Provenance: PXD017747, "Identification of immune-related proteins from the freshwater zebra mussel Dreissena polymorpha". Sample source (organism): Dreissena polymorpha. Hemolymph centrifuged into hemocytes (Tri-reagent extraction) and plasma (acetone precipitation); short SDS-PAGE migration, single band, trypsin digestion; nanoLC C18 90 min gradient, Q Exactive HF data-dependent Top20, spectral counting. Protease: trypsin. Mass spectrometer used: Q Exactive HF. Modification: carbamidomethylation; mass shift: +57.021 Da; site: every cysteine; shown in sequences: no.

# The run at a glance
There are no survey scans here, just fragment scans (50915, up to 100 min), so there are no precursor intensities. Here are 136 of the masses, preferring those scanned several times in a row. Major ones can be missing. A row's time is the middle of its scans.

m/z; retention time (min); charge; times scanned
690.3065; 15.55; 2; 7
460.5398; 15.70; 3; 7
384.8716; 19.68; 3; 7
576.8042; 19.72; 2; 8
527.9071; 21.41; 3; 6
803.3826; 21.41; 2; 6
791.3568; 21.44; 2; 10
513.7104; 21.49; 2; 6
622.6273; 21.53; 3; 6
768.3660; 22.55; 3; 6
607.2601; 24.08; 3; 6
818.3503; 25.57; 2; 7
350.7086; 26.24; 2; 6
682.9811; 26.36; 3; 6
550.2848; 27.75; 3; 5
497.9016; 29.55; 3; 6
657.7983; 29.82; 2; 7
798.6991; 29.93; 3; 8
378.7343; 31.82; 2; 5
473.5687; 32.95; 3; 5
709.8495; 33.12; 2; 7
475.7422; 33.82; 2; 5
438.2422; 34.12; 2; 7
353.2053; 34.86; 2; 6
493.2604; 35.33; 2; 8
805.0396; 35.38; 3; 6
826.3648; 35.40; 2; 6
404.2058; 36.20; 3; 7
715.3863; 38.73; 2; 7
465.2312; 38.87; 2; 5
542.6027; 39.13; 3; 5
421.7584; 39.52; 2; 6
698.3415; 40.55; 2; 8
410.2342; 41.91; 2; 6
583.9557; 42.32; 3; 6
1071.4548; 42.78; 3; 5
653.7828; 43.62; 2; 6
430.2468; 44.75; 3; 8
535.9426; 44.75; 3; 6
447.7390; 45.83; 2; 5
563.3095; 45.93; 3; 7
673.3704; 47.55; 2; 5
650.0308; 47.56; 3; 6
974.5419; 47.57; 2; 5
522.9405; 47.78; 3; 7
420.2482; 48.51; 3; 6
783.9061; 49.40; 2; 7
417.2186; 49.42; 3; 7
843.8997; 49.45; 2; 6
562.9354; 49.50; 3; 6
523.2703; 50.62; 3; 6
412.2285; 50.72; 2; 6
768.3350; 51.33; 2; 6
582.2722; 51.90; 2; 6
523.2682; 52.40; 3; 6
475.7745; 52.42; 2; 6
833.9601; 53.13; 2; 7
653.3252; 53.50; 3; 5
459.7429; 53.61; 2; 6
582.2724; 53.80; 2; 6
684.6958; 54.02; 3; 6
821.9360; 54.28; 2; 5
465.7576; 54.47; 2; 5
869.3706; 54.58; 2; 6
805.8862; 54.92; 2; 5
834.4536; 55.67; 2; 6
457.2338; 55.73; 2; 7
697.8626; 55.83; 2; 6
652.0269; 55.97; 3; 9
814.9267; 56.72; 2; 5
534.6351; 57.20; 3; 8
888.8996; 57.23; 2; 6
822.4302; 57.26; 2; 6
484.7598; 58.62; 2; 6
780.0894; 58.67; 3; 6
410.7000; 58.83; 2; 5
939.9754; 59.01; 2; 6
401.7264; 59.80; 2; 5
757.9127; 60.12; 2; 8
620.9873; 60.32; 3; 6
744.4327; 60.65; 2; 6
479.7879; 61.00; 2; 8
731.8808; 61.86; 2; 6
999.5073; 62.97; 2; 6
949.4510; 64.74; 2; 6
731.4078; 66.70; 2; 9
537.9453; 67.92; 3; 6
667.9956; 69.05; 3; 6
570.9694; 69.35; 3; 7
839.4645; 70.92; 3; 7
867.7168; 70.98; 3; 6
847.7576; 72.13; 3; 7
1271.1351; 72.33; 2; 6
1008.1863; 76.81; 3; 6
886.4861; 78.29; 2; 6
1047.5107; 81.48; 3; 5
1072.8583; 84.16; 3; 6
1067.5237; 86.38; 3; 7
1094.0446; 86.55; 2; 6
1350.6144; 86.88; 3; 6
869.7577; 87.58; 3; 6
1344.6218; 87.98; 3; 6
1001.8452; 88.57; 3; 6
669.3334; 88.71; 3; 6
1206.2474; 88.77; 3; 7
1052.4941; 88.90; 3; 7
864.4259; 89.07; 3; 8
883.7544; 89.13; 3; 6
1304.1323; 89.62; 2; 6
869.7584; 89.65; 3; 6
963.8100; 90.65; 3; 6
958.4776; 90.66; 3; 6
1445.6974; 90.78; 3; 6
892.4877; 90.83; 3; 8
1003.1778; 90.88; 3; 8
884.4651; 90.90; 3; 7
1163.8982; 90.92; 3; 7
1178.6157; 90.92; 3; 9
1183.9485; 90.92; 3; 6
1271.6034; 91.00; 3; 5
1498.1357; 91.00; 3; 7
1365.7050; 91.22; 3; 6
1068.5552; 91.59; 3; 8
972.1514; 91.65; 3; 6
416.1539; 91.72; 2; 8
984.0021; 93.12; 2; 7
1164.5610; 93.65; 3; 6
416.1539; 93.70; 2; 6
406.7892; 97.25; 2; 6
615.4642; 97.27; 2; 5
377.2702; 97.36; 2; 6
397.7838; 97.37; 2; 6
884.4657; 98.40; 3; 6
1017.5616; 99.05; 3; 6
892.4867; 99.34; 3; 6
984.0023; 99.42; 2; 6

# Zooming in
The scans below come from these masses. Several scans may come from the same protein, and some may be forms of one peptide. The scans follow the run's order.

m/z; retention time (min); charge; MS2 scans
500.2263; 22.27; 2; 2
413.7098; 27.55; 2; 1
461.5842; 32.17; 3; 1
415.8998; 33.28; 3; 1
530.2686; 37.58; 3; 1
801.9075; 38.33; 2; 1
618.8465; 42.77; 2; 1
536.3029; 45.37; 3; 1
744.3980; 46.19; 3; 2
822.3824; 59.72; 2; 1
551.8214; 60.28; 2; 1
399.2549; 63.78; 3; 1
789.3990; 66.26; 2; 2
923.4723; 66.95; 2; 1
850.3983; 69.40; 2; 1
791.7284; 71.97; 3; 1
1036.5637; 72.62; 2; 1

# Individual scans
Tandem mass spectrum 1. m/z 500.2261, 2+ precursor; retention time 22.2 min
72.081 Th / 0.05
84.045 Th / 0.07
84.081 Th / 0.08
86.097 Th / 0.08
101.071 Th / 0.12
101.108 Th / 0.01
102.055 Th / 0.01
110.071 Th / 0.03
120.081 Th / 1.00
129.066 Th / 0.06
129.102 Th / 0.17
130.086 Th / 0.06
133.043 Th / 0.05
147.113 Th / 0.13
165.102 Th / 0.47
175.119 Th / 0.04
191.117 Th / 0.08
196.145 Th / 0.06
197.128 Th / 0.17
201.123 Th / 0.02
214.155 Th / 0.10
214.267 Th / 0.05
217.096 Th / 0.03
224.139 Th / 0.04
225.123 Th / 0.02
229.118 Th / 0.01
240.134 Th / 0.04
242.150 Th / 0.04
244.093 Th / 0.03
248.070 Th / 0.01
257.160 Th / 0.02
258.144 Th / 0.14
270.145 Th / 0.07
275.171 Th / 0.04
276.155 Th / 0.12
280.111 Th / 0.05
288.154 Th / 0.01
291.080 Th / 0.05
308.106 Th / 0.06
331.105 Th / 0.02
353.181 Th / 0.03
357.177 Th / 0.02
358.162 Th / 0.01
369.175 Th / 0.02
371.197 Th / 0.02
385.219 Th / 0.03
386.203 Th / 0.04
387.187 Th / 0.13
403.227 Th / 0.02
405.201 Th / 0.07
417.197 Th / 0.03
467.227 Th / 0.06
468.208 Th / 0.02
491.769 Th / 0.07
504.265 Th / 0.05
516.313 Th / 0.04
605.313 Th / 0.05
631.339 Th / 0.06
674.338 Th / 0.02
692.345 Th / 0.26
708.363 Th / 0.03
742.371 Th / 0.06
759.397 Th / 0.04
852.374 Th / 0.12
Assignment: FCSTVEEK
Confidence: 99%
From: VWFA domain-containing protein (DPMN_143807, A0A9D4JKC9)
Fragment annotation:
mz,ion
147.113,y1
276.155,y2
405.201,y3
504.265,y4
605.313,y5
692.345,y6
852.374,y7
308.106,b2
129.102,y1-18
130.086,y1-17
258.144,y2-18
387.187,y3-18
674.338,y6-18
280.111,a2
201.123,internal TV
229.118,internal VE
248.070,internal CS
270.145,internal STV-18
288.154,internal STV
358.162,internal VEE
417.197,internal STVE
72.081,immonium V
84.045,immonium E-18
84.081,immonium K-17
101.108,immonium K
102.055,immonium E
120.081,immonium F
133.043,immonium C(cam)

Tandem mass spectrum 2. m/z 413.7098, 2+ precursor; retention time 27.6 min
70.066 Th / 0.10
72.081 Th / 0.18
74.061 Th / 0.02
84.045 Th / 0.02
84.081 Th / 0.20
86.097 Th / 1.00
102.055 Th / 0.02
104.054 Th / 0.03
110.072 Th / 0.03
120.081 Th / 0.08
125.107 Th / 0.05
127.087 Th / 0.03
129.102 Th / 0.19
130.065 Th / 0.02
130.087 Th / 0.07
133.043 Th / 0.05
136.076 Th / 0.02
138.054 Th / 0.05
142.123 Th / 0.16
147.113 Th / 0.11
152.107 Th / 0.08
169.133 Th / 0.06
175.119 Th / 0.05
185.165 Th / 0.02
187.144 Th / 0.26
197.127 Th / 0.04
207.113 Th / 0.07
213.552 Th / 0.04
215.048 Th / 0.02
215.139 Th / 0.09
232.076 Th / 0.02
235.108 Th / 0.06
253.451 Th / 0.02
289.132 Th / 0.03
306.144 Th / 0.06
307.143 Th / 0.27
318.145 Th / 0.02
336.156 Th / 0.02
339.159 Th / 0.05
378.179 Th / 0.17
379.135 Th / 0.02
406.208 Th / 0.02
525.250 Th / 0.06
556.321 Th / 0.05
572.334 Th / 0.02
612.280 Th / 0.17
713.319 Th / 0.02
Assignment: LTSFACK
Confidence: 99%
From: Cystatin domain-containing protein (DPMN_037958, A0A9D4MEI8)
Fragment annotation:
mz,ion
147.113,y1
307.143,y2
378.179,y3
525.250,y4
612.280,y5
215.139,b2
129.102,y1-18
130.087,y1-17
289.132,y2-18
197.127,b2-18
187.144,a2
207.113,internal SF-28
232.076,internal AC
235.108,internal SF
306.144,internal SFA
318.145,internal TSF-18
336.156,internal TSF
74.061,immonium T
84.081,immonium K-17
86.097,immonium L/I
120.081,immonium F
133.043,immonium C(cam)

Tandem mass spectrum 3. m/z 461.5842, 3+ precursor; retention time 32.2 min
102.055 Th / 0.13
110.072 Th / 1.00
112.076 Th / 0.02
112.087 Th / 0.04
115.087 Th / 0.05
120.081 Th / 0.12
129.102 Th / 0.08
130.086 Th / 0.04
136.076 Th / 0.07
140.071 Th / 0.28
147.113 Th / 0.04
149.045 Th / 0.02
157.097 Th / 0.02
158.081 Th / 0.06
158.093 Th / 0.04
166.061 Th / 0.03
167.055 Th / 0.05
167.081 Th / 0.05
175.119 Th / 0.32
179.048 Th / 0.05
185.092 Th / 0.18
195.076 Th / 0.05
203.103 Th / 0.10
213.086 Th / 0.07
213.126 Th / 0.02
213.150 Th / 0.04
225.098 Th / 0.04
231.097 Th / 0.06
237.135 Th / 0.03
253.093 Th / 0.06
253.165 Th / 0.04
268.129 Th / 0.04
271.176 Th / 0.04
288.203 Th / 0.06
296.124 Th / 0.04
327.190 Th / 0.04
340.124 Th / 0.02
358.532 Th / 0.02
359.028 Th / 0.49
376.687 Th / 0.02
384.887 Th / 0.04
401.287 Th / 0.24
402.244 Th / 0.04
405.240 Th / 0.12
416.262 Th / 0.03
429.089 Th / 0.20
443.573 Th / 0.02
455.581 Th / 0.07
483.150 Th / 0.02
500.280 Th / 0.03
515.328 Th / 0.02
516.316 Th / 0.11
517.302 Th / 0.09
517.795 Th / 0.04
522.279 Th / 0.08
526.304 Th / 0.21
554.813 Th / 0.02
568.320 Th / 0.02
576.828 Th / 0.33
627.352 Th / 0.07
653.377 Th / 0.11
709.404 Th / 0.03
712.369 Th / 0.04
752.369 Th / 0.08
Assignment: ETTELRHDLLR
Confidence: 99%
From: Fibrinogen C-terminal domain-containing protein (DPMN_003183, A0A9D4MND7)
Fragment annotation:
mz,ion
175.119,y1
288.203,y2
401.287,y3
516.316,y4
653.377,y5
327.190,y5^2
405.240,y6^2
526.304,y8^2
576.828,y9^2
384.887,y9^3
627.352,y10^2
231.097,b2
158.093,y1-17
271.176,y2-17
517.302,y8-18^2
517.795,y8-17^2
568.320,y9-17^2
213.086,b2-18
712.369,b6-18
102.055,a1
203.103,a2
455.581,p-18^3
225.098,internal HD-28
253.093,internal HD
500.280,internal TELR
522.279,internal LRHD
110.072,immonium H
112.087,immonium R-17

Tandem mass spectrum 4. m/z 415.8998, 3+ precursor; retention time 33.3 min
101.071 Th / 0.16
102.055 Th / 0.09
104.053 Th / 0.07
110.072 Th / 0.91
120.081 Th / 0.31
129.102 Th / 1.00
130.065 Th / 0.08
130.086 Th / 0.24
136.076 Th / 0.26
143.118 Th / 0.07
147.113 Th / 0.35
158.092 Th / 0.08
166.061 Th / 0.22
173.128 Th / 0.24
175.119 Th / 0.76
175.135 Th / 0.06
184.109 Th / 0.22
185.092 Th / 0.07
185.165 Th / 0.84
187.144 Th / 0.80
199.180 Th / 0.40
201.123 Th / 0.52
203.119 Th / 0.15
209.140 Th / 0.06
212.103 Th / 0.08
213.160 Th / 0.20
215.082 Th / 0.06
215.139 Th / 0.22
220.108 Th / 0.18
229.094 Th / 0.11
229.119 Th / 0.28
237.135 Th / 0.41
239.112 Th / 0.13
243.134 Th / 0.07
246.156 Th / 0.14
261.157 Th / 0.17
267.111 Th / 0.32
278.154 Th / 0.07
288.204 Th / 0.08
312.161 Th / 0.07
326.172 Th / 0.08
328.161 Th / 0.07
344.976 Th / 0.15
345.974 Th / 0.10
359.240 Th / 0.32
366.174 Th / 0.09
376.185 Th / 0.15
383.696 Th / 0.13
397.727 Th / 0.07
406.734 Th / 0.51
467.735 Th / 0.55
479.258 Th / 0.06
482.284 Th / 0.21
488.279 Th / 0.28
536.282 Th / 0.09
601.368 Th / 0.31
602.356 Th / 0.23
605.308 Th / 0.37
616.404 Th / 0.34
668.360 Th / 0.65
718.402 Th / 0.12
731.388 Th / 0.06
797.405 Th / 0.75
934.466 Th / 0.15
Assignment: VIVHEWGHLR
Confidence: 99%
From: VWFA domain-containing protein (DPMN_143807, A0A9D4JKC9)
Fragment annotation:
mz,ion
175.119,y1
288.204,y2
482.284,y4
668.360,y5
797.405,y6
934.466,y7
467.735,y7^2
312.161,y7^3
213.160,b2
158.092,y1-17
326.172,y5-17^2
185.165,a2
366.174,internal VHE
479.258,internal IVHE
102.055,immonium E
110.072,immonium H

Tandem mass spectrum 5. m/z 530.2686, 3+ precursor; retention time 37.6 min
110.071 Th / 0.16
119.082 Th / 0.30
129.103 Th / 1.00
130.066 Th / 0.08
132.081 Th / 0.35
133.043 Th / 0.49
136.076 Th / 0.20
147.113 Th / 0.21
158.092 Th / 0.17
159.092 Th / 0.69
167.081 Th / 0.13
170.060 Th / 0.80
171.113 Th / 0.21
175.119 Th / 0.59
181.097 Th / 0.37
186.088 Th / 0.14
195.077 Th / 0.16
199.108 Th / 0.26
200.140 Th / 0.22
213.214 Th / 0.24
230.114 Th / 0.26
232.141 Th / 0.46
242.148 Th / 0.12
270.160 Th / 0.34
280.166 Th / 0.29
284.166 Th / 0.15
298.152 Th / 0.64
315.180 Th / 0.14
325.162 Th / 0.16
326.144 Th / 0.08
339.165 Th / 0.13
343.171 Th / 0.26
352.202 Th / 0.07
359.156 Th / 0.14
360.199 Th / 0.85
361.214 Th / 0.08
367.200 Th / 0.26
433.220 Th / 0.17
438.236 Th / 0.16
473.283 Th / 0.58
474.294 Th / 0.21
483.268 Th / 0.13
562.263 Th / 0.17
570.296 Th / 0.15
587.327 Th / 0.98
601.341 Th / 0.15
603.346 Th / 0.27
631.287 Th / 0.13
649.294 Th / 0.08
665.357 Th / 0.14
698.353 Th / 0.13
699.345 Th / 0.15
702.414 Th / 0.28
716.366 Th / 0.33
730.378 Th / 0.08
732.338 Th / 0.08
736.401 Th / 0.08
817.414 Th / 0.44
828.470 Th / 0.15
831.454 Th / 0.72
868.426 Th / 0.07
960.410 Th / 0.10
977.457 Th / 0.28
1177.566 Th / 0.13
Assignment: WKPTVCTENIQGR
Confidence: 99%
From: VWFA domain-containing protein (DPMN_143807, A0A9D4JKC9)
Fragment annotation:
mz,ion
175.119,y1
232.141,y2
360.199,y3
473.283,y4
587.327,y5
716.366,y6
817.414,y7
977.457,y8
1177.566,y10
315.180,b2
158.092,b2^2
343.171,y3-17
570.296,y5-17
698.353,y6-18
699.345,y6-17
960.410,y8-17
298.152,b2-17
171.113,internal PT-28
181.097,internal PT-18
186.088,internal QG
199.108,internal PT
242.148,internal IQ
133.043,immonium C(cam)
159.092,immonium W
Probably co-isolated: RFEESTTANLAGYK/3 at m/z 529.60, with y1 147.113, y3 367.200, b3 433.220, y4 438.236, b4 562.263, b5 649.294, y7 736.401

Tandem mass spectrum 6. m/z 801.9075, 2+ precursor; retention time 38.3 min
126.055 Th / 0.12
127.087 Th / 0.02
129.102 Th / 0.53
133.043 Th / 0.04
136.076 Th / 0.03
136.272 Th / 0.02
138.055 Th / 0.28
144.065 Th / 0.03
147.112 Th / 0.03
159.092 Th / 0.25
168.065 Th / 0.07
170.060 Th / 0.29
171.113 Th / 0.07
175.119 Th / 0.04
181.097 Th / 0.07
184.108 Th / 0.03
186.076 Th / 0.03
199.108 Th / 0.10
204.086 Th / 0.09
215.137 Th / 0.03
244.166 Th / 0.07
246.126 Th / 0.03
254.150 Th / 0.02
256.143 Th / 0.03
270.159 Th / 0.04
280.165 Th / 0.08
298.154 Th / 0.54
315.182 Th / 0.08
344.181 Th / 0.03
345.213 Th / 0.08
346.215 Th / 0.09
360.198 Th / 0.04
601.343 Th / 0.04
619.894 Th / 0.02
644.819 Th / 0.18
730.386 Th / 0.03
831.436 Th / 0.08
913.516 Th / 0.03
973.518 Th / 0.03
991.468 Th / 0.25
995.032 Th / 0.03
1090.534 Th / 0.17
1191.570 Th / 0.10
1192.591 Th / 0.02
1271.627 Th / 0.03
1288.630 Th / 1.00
Against scan 5, this peptide measures about 14.02 Da heavier. Recurring here: scan 5's b2, y1 and y3. Shifted by that mass: that scan's y6 to 730.386, y7 to 831.436, y8 to 991.468, y10 to 1191.570.
Assignment: WKPTVCTE[Methyl]NIQGR
Confidence: 50%
From: VWFA domain-containing protein (DPMN_143807, A0A9D4JKC9), if the peptide is right
Fragment annotation:
mz,ion
175.119,y1
360.198,y3
730.386,y6
831.436,y7
991.468,y8
1090.534,y9
1191.570,y10
1288.630,y11
644.819,y11^2
315.182,b2
298.154,b2-17
171.113,internal PT-28
181.097,internal PT-18
199.108,internal PT
133.043,immonium C(cam)
159.092,immonium W

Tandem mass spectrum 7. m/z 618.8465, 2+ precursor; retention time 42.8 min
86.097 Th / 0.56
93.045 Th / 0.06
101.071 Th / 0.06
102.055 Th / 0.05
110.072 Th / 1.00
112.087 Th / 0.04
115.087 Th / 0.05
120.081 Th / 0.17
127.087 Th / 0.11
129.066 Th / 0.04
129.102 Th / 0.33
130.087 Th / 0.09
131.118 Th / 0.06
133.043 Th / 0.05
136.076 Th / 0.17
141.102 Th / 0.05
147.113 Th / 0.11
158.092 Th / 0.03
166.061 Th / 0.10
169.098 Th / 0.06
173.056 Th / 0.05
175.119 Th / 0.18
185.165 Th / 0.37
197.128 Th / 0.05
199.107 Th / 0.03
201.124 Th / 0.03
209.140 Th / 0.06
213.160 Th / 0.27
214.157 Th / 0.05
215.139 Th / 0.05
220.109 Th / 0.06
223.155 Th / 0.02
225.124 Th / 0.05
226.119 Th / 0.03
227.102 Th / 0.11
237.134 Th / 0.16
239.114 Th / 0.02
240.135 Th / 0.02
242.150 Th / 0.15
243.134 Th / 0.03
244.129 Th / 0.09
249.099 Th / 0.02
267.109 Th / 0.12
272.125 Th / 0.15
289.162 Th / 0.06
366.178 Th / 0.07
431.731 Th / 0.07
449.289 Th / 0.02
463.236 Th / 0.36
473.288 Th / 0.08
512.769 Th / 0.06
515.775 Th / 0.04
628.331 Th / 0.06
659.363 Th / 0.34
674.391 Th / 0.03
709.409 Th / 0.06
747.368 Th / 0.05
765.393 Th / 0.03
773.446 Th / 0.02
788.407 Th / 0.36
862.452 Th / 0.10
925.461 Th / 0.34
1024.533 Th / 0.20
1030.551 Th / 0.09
Assignment: VIVHEWGQLR
Confidence: 99%
From: a variant or close relative of VWFA domain-containing protein (DPMN_143807, A0A9D4JKC9)
Fragment annotation:
mz,ion
175.119,y1
473.288,y4
659.363,y5
788.407,y6
925.461,y7
463.236,y7^2
1024.533,y8
512.769,y8^2
213.160,b2
449.289,b4
158.092,y1-17
185.165,a2
209.140,internal VH-28
214.157,internal QL-28
237.134,internal VH
239.114,internal HE-28
242.150,internal QL
249.099,internal HE-18
267.109,internal HE
366.178,internal VHE
86.097,immonium L/I
101.071,immonium Q
102.055,immonium E
110.072,immonium H
112.087,immonium R-17

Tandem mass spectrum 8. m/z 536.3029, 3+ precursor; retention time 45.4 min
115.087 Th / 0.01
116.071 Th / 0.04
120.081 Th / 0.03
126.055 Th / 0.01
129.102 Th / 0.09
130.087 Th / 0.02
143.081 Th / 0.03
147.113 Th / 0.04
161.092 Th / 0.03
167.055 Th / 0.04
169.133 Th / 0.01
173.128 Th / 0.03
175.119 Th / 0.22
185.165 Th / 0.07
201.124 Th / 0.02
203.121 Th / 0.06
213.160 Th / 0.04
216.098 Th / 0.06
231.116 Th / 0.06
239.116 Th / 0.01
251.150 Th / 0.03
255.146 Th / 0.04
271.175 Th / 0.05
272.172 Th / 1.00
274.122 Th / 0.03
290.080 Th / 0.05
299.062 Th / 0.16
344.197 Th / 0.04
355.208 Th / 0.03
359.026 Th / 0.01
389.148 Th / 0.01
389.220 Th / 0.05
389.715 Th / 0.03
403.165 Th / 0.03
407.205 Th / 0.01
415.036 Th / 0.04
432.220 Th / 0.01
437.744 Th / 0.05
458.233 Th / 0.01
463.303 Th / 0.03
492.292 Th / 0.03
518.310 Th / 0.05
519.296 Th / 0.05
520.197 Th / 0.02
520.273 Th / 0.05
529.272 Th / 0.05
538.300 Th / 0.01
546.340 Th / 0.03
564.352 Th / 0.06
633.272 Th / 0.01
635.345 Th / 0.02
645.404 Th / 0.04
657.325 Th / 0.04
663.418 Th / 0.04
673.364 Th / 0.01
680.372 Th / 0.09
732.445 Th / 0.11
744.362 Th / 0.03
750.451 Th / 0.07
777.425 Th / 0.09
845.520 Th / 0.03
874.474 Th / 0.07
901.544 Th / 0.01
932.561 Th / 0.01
Assignment: VIIHTVSISQAADPR
Confidence: 99%
From: VWFA domain-containing protein (DPMN_143807, A0A9D4JKC9)
Fragment annotation:
mz,ion
175.119,y1
272.172,y2
458.233,y4
529.272,y5
657.325,y6
744.362,y7
213.160,b2
463.303,b4
564.352,b5
663.418,b6
750.451,b7
255.146,y2-17
546.340,b5-18
645.404,b6-18
732.445,b7-18
845.520,b8-18
932.561,b9-18
185.165,a2
115.087,internal AA-28
143.081,internal AA
173.128,internal TV-28
201.124,internal TV
216.098,internal SQ
251.150,internal IH

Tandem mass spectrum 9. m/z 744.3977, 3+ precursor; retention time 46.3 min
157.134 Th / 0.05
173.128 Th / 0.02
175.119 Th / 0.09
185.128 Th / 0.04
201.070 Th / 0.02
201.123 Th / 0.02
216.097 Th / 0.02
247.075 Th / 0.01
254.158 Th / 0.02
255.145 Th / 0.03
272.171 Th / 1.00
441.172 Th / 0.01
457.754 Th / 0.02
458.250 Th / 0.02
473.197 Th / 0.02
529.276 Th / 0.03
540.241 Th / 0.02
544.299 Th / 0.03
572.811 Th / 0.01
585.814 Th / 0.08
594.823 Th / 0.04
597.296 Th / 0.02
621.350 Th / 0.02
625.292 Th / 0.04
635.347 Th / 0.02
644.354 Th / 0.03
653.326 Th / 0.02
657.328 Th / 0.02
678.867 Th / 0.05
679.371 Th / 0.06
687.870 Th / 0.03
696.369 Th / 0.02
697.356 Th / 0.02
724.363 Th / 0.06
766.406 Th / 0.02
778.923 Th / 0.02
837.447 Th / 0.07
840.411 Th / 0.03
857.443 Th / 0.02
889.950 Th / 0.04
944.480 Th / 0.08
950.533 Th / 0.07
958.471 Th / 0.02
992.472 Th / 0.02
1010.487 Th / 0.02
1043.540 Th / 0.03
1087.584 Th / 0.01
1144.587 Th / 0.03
Relative to scan 8, the neutral mass is about 624.28 Da heavier. Recurring here: that scan's y1, y2, y5 and y6. Moved by the same mass: that scan's b2 to 837.447 (b8 here), b4 to 1087.584 (b10 here).
Assignment: LASESHVIIHTVSISQAADPR
Confidence: 99%
From: VWFA domain-containing protein (DPMN_143807, A0A9D4JKC9)
Fragment annotation:
mz,ion
175.119,y1
272.171,y2
529.276,y5
657.328,y6
857.443,y8
944.480,y9
1043.540,y10
1144.587,y11
572.811,y11^2
185.128,b2
625.292,b6
724.363,b7
837.447,b8
950.533,b9
1087.584,b10
544.299,b10^2
594.823,b11^2
644.354,b12^2
687.870,b13^2
255.145,y2-17
840.411,y8-17
585.814,b11-18^2
635.347,b12-18^2
678.867,b13-18^2
778.923,b15-18^2
157.134,a2
597.296,a6
696.369,a7
173.128,internal TV-28
201.123,internal TV
216.097,internal SQ
441.172,internal SESH
679.371,b13-18^2 isotope

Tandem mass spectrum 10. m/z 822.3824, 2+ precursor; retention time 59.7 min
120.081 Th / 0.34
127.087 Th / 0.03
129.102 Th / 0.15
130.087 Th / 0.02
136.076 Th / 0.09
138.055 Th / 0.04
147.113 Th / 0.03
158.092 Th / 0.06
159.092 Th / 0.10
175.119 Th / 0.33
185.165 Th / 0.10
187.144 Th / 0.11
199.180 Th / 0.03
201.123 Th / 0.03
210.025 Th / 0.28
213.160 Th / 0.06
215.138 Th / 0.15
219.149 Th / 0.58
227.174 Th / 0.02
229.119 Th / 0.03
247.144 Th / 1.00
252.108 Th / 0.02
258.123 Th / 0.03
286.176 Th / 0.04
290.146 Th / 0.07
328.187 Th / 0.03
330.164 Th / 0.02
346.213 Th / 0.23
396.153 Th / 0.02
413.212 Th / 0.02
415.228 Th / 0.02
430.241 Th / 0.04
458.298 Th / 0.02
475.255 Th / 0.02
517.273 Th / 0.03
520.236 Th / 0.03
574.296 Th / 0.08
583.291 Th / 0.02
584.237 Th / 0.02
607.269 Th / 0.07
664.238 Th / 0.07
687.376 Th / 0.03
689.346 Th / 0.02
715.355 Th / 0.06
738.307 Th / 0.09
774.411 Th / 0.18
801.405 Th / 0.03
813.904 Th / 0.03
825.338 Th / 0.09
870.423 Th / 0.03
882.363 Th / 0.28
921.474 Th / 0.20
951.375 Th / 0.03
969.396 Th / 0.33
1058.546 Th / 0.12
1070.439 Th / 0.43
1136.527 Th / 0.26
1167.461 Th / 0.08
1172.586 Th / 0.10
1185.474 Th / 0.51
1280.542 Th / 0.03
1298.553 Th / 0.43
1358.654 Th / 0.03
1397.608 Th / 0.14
Assignment: no reliable match

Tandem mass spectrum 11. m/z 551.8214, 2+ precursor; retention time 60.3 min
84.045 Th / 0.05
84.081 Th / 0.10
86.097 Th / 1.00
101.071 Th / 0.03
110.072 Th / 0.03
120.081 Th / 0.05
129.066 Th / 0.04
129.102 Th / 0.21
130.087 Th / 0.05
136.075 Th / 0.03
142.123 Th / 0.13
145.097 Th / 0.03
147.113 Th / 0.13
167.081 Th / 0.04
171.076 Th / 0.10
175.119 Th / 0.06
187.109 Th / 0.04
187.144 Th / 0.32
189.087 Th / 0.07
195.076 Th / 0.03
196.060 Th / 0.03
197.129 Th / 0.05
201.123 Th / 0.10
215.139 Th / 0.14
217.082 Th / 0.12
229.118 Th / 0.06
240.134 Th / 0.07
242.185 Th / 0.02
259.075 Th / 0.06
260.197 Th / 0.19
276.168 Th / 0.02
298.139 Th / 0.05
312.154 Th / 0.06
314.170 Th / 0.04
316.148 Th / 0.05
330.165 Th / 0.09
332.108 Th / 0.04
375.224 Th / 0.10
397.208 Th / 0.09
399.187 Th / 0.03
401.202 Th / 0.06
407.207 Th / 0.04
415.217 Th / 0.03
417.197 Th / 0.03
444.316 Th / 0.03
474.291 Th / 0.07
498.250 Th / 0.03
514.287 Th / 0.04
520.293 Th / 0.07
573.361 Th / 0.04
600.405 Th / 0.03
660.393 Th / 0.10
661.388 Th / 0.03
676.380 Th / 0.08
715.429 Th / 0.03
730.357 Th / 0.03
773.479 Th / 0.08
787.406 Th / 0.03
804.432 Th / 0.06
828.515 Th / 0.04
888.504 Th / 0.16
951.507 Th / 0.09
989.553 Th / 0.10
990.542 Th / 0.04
Assignment: ITDLSVVDIK
Confidence: 99%
From: a variant or close relative of VWFA domain-containing protein (DPMN_143807, A0A9D4JKC9)
Fragment annotation:
mz,ion
147.113,y1
260.197,y2
375.224,y3
474.291,y4
573.361,y5
660.393,y6
773.479,y7
888.504,y8
989.553,y9
215.139,b2
330.165,b3
129.102,y1-18
130.087,y1-17
242.185,y2-18
197.129,b2-18
312.154,b3-18
187.144,a2
187.109,internal SV
189.087,internal TD-28
201.123,internal LS
217.082,internal TD
229.118,internal DL
298.139,internal DLS-18
314.170,internal VVD
316.148,internal DLS
401.202,internal SVVD
415.217,internal DLSV
417.197,internal TDLS
84.081,immonium K-17
86.097,immonium L/I

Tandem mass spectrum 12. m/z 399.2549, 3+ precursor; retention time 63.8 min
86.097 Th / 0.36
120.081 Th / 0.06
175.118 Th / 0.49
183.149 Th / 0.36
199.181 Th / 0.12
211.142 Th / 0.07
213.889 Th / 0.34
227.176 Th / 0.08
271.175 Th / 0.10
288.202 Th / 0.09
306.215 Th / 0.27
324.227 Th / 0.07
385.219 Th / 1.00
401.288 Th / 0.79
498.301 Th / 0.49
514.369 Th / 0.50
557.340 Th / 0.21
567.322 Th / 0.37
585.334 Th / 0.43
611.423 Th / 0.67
Assignment: NQTIKPIIIR
Confidence: 99%
From: CBM21 domain-containing protein (DPMN_156678, A0A9D4FUR1)
Fragment annotation:
mz,ion
175.118,y1
288.202,y2
401.288,y3
514.369,y4
611.423,y5
306.215,y5^2
585.334,b5
271.175,y2-17
567.322,b5-18
557.340,a5
183.149,internal PI-28
199.181,internal II-28
211.142,internal PI
227.176,internal II
324.227,internal PII
86.097,immonium L/I

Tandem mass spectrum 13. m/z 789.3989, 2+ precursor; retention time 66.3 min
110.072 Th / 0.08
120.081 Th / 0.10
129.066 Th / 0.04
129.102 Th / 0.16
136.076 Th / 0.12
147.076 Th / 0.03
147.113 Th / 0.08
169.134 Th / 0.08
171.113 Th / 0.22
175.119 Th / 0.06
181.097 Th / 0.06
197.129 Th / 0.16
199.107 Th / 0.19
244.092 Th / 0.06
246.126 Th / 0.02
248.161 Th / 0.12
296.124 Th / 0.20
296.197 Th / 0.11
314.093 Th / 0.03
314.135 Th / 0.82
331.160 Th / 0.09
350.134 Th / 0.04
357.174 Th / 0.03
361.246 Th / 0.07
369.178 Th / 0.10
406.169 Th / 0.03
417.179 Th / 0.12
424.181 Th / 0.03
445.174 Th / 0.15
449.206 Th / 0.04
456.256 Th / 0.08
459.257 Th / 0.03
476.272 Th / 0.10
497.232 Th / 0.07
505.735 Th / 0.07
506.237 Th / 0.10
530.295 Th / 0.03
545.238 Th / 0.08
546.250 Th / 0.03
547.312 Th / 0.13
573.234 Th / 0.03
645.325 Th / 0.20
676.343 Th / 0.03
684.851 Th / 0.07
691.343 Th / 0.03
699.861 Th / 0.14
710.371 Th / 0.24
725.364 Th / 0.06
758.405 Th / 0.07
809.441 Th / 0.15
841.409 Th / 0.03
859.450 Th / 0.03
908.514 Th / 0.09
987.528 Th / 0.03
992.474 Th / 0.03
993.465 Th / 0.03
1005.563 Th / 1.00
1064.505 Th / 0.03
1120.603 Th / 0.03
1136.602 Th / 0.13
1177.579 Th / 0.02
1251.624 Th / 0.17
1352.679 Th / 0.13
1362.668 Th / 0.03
Assignment: GAPTDMPVVYADITK
Confidence: 99%
From: VWFA domain-containing protein (DPMN_143807, A0A9D4JKC9)
Fragment annotation:
mz,ion
147.113,y1
248.161,y2
361.246,y3
476.272,y4
547.312,y5
710.371,y6
809.441,y7
908.514,y8
1005.563,y9
1136.602,y10
1251.624,y11
1352.679,y12
725.364,y13^2
129.066,b2
573.234,b6
129.102,y1-18
424.181,b5-18
545.238,a6
296.124,internal PTD-18
296.197,internal PVV
314.135,internal PTD
350.134,internal YAD
445.174,internal PTDM
449.206,internal VYAD
530.295,internal PVVYA
645.325,internal PVVYAD
136.076,immonium Y

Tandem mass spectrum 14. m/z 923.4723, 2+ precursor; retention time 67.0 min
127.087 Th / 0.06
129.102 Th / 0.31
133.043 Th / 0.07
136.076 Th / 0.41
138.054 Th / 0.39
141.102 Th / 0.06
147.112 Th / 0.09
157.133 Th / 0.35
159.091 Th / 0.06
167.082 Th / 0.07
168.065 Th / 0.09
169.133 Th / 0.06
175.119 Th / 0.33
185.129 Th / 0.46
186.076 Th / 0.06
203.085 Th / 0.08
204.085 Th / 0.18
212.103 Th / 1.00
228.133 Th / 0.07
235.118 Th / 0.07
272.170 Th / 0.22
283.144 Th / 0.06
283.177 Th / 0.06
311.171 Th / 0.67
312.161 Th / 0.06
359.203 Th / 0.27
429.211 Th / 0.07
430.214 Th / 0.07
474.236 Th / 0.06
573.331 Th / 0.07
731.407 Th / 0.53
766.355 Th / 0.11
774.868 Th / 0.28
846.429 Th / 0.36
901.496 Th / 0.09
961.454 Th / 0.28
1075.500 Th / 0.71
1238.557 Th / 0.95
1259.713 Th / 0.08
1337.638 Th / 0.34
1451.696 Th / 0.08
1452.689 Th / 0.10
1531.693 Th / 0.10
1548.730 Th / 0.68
Assignment: ALLPNVYNDDGTTLSPR
Confidence: 99%
From: adenosine deaminase (DPMN_014480, A0A9D4S2R8)
Fragment annotation:
mz,ion
175.119,y1
272.170,y2
359.203,y3
573.331,y5
731.407,y7
846.429,y8
961.454,y9
1075.500,y10
1238.557,y11
1337.638,y12
1451.696,y13
1548.730,y14
774.868,y14^2
185.129,b2
1531.693,y14-17
766.355,y14-17^2
157.133,a2
212.103,internal PN
311.171,internal PNV
474.236,internal PNVY
136.076,immonium Y
1452.689,y13 isotope

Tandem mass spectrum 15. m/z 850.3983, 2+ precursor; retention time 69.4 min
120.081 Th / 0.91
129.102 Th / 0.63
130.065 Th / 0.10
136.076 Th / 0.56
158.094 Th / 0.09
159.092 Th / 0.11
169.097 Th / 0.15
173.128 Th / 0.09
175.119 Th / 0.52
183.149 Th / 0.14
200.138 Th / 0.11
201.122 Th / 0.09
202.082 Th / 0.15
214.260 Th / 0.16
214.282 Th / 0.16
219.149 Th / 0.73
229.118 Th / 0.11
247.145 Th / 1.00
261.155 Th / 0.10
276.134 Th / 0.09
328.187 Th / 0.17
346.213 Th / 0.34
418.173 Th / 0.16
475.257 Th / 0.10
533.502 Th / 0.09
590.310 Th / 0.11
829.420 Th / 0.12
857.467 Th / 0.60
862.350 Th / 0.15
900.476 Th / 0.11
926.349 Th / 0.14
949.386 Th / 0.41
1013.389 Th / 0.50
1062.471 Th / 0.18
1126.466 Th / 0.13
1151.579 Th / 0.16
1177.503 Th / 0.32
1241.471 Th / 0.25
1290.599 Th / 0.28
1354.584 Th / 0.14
Assignment: VFVLDISGSM[Oxidation]N[Deamidated]TEDR
Confidence: 85%
From: VWFA domain-containing protein (DPMN_143807, A0A9D4JKC9)
Fragment annotation:
mz,ion
175.119,y1
926.349,y8
1013.389,y9
1126.466,y10
1354.584,y12
247.145,b2
346.213,b3
158.094,y1-17
862.350,y8-64
949.386,y9-64
1062.471,y10-64
1177.503,y11-64
900.476,b9-18
219.149,a2
173.128,internal IS-28
201.122,internal IS
229.118,internal LD
328.187,internal VLD
475.257,internal FVLD
120.081,immonium F

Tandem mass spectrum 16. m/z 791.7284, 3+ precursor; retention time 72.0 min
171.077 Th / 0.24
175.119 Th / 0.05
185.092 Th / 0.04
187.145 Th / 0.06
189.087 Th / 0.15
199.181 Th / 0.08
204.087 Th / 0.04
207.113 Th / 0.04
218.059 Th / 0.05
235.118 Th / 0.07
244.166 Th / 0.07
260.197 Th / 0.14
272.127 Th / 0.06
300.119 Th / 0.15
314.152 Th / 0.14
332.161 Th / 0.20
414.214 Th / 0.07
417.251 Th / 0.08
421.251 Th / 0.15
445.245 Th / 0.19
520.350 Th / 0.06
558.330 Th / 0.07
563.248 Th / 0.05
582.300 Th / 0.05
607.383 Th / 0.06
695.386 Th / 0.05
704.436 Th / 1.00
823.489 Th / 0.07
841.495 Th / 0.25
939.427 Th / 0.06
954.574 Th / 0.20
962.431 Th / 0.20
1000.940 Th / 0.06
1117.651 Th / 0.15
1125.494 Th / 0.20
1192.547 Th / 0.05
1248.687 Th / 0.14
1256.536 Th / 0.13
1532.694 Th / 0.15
Assignment: STECGKEGLYMYLHPSFLLK
Confidence: 99%
From: VWFA domain-containing protein (DPMN_143807, A0A9D4JKC9)
Fragment annotation:
mz,ion
260.197,y2
187.145,y3^2
520.350,y4
607.383,y5
704.436,y6
841.495,y7
421.251,y7^2
954.574,y8
1117.651,y9
1248.687,y10
189.087,b2
962.431,b9
1125.494,b10
563.248,b10^2
1256.536,b11
1532.694,b13
1000.940,b17^2
823.489,y7-18
171.077,b2-18
300.119,b3-18
185.092,internal PS
218.059,internal CG
235.118,internal HP
314.152,internal PSF-18
332.161,internal PSF
414.214,internal YLH
445.245,internal PSFL
558.330,internal PSFLL

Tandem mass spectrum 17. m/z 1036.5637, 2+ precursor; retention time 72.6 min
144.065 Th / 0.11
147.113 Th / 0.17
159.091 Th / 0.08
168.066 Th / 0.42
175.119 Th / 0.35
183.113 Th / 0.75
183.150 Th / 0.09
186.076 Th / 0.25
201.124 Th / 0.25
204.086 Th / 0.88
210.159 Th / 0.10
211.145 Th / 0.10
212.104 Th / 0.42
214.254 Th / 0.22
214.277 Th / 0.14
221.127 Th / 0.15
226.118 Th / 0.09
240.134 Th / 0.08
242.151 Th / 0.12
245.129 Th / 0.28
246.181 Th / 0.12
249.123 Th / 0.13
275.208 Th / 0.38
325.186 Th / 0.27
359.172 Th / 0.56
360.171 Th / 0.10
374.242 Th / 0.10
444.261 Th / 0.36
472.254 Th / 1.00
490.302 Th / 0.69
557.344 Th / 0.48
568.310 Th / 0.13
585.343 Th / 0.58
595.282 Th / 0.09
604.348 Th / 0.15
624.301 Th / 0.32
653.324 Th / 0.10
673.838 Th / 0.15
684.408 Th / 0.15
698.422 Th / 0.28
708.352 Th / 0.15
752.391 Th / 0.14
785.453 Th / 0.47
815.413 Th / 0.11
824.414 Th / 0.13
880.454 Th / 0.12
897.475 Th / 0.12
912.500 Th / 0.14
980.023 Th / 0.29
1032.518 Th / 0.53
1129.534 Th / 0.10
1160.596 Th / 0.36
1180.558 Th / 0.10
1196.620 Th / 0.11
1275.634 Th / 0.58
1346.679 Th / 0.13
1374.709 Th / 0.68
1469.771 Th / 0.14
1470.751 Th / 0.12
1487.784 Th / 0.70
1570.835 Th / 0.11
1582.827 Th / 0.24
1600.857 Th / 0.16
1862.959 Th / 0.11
Assignment: LPNFILVDKGQNENPFVK
Confidence: 99%
From: VWFA domain-containing protein (DPMN_143807, A0A9D4JKC9)
Fragment annotation:
mz,ion
147.113,y1
246.181,y2
490.302,y4
604.348,y5
1032.518,y9
1160.596,y10
1275.634,y11
1374.709,y12
1487.784,y13
1600.857,y14
980.023,y17^2
211.145,b2
325.186,b3
472.254,b4
585.343,b5
698.422,b6
1582.827,b14
1469.771,y13-18
1470.751,y13-17
568.310,b5-17
183.150,a2
444.261,a4
557.344,a5
212.104,internal PN
245.129,internal PF
359.172,internal PNF
374.242,internal FIL
684.408,internal PNFILV

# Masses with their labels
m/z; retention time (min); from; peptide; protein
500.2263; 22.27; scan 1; FCSTVEEK; VWFA domain-containing protein (A0A9D4JKC9)
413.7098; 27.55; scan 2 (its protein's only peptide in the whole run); LTSFACK; Cystatin domain-containing protein (A0A9D4MEI8) (rests on one peptide)
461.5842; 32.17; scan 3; ETTELRHDLLR; Fibrinogen C-terminal domain-containing protein (A0A9D4MND7)
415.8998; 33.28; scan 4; VIVHEWGHLR; VWFA domain-containing protein (A0A9D4JKC9)
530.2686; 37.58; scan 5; WKPTVCTENIQGR; VWFA domain-containing protein (A0A9D4JKC9)
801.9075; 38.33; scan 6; WKPTVCTE[Methyl]NIQGR (uncertain); VWFA domain-containing protein (A0A9D4JKC9), if the peptide is right
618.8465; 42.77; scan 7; VIVHEWGQLR; a variant or close relative of VWFA domain-containing protein (A0A9D4JKC9)
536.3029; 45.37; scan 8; VIIHTVSISQAADPR; VWFA domain-containing protein (A0A9D4JKC9)
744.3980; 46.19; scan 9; LASESHVIIHTVSISQAADPR; VWFA domain-containing protein (A0A9D4JKC9)
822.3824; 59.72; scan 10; not assigned; -
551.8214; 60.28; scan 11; ITDLSVVDIK; a variant or close relative of VWFA domain-containing protein (A0A9D4JKC9)
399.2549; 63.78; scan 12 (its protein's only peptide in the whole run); NQTIKPIIIR; CBM21 domain-containing protein (A0A9D4FUR1) (rests on one peptide)
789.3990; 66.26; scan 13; GAPTDMPVVYADITK; VWFA domain-containing protein (A0A9D4JKC9)
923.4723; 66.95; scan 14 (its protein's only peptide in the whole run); ALLPNVYNDDGTTLSPR; adenosine deaminase (A0A9D4S2R8) (rests on one peptide)
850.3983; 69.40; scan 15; VFVLDISGSM[Oxidation]N[Deamidated]TEDR; VWFA domain-containing protein (A0A9D4JKC9)
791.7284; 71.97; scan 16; STECGKEGLYMYLHPSFLLK; VWFA domain-containing protein (A0A9D4JKC9)
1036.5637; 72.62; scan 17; LPNFILVDKGQNENPFVK; VWFA domain-containing protein (A0A9D4JKC9)

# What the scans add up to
- Scans 1, 4, 5, 7, 8, 9, 11, 13, 15, 16 and 17: 11 peptides of VWFA domain-containing protein (DPMN_143807, A0A9D4JKC9) or of its close relatives. Scan 6 may belong here too.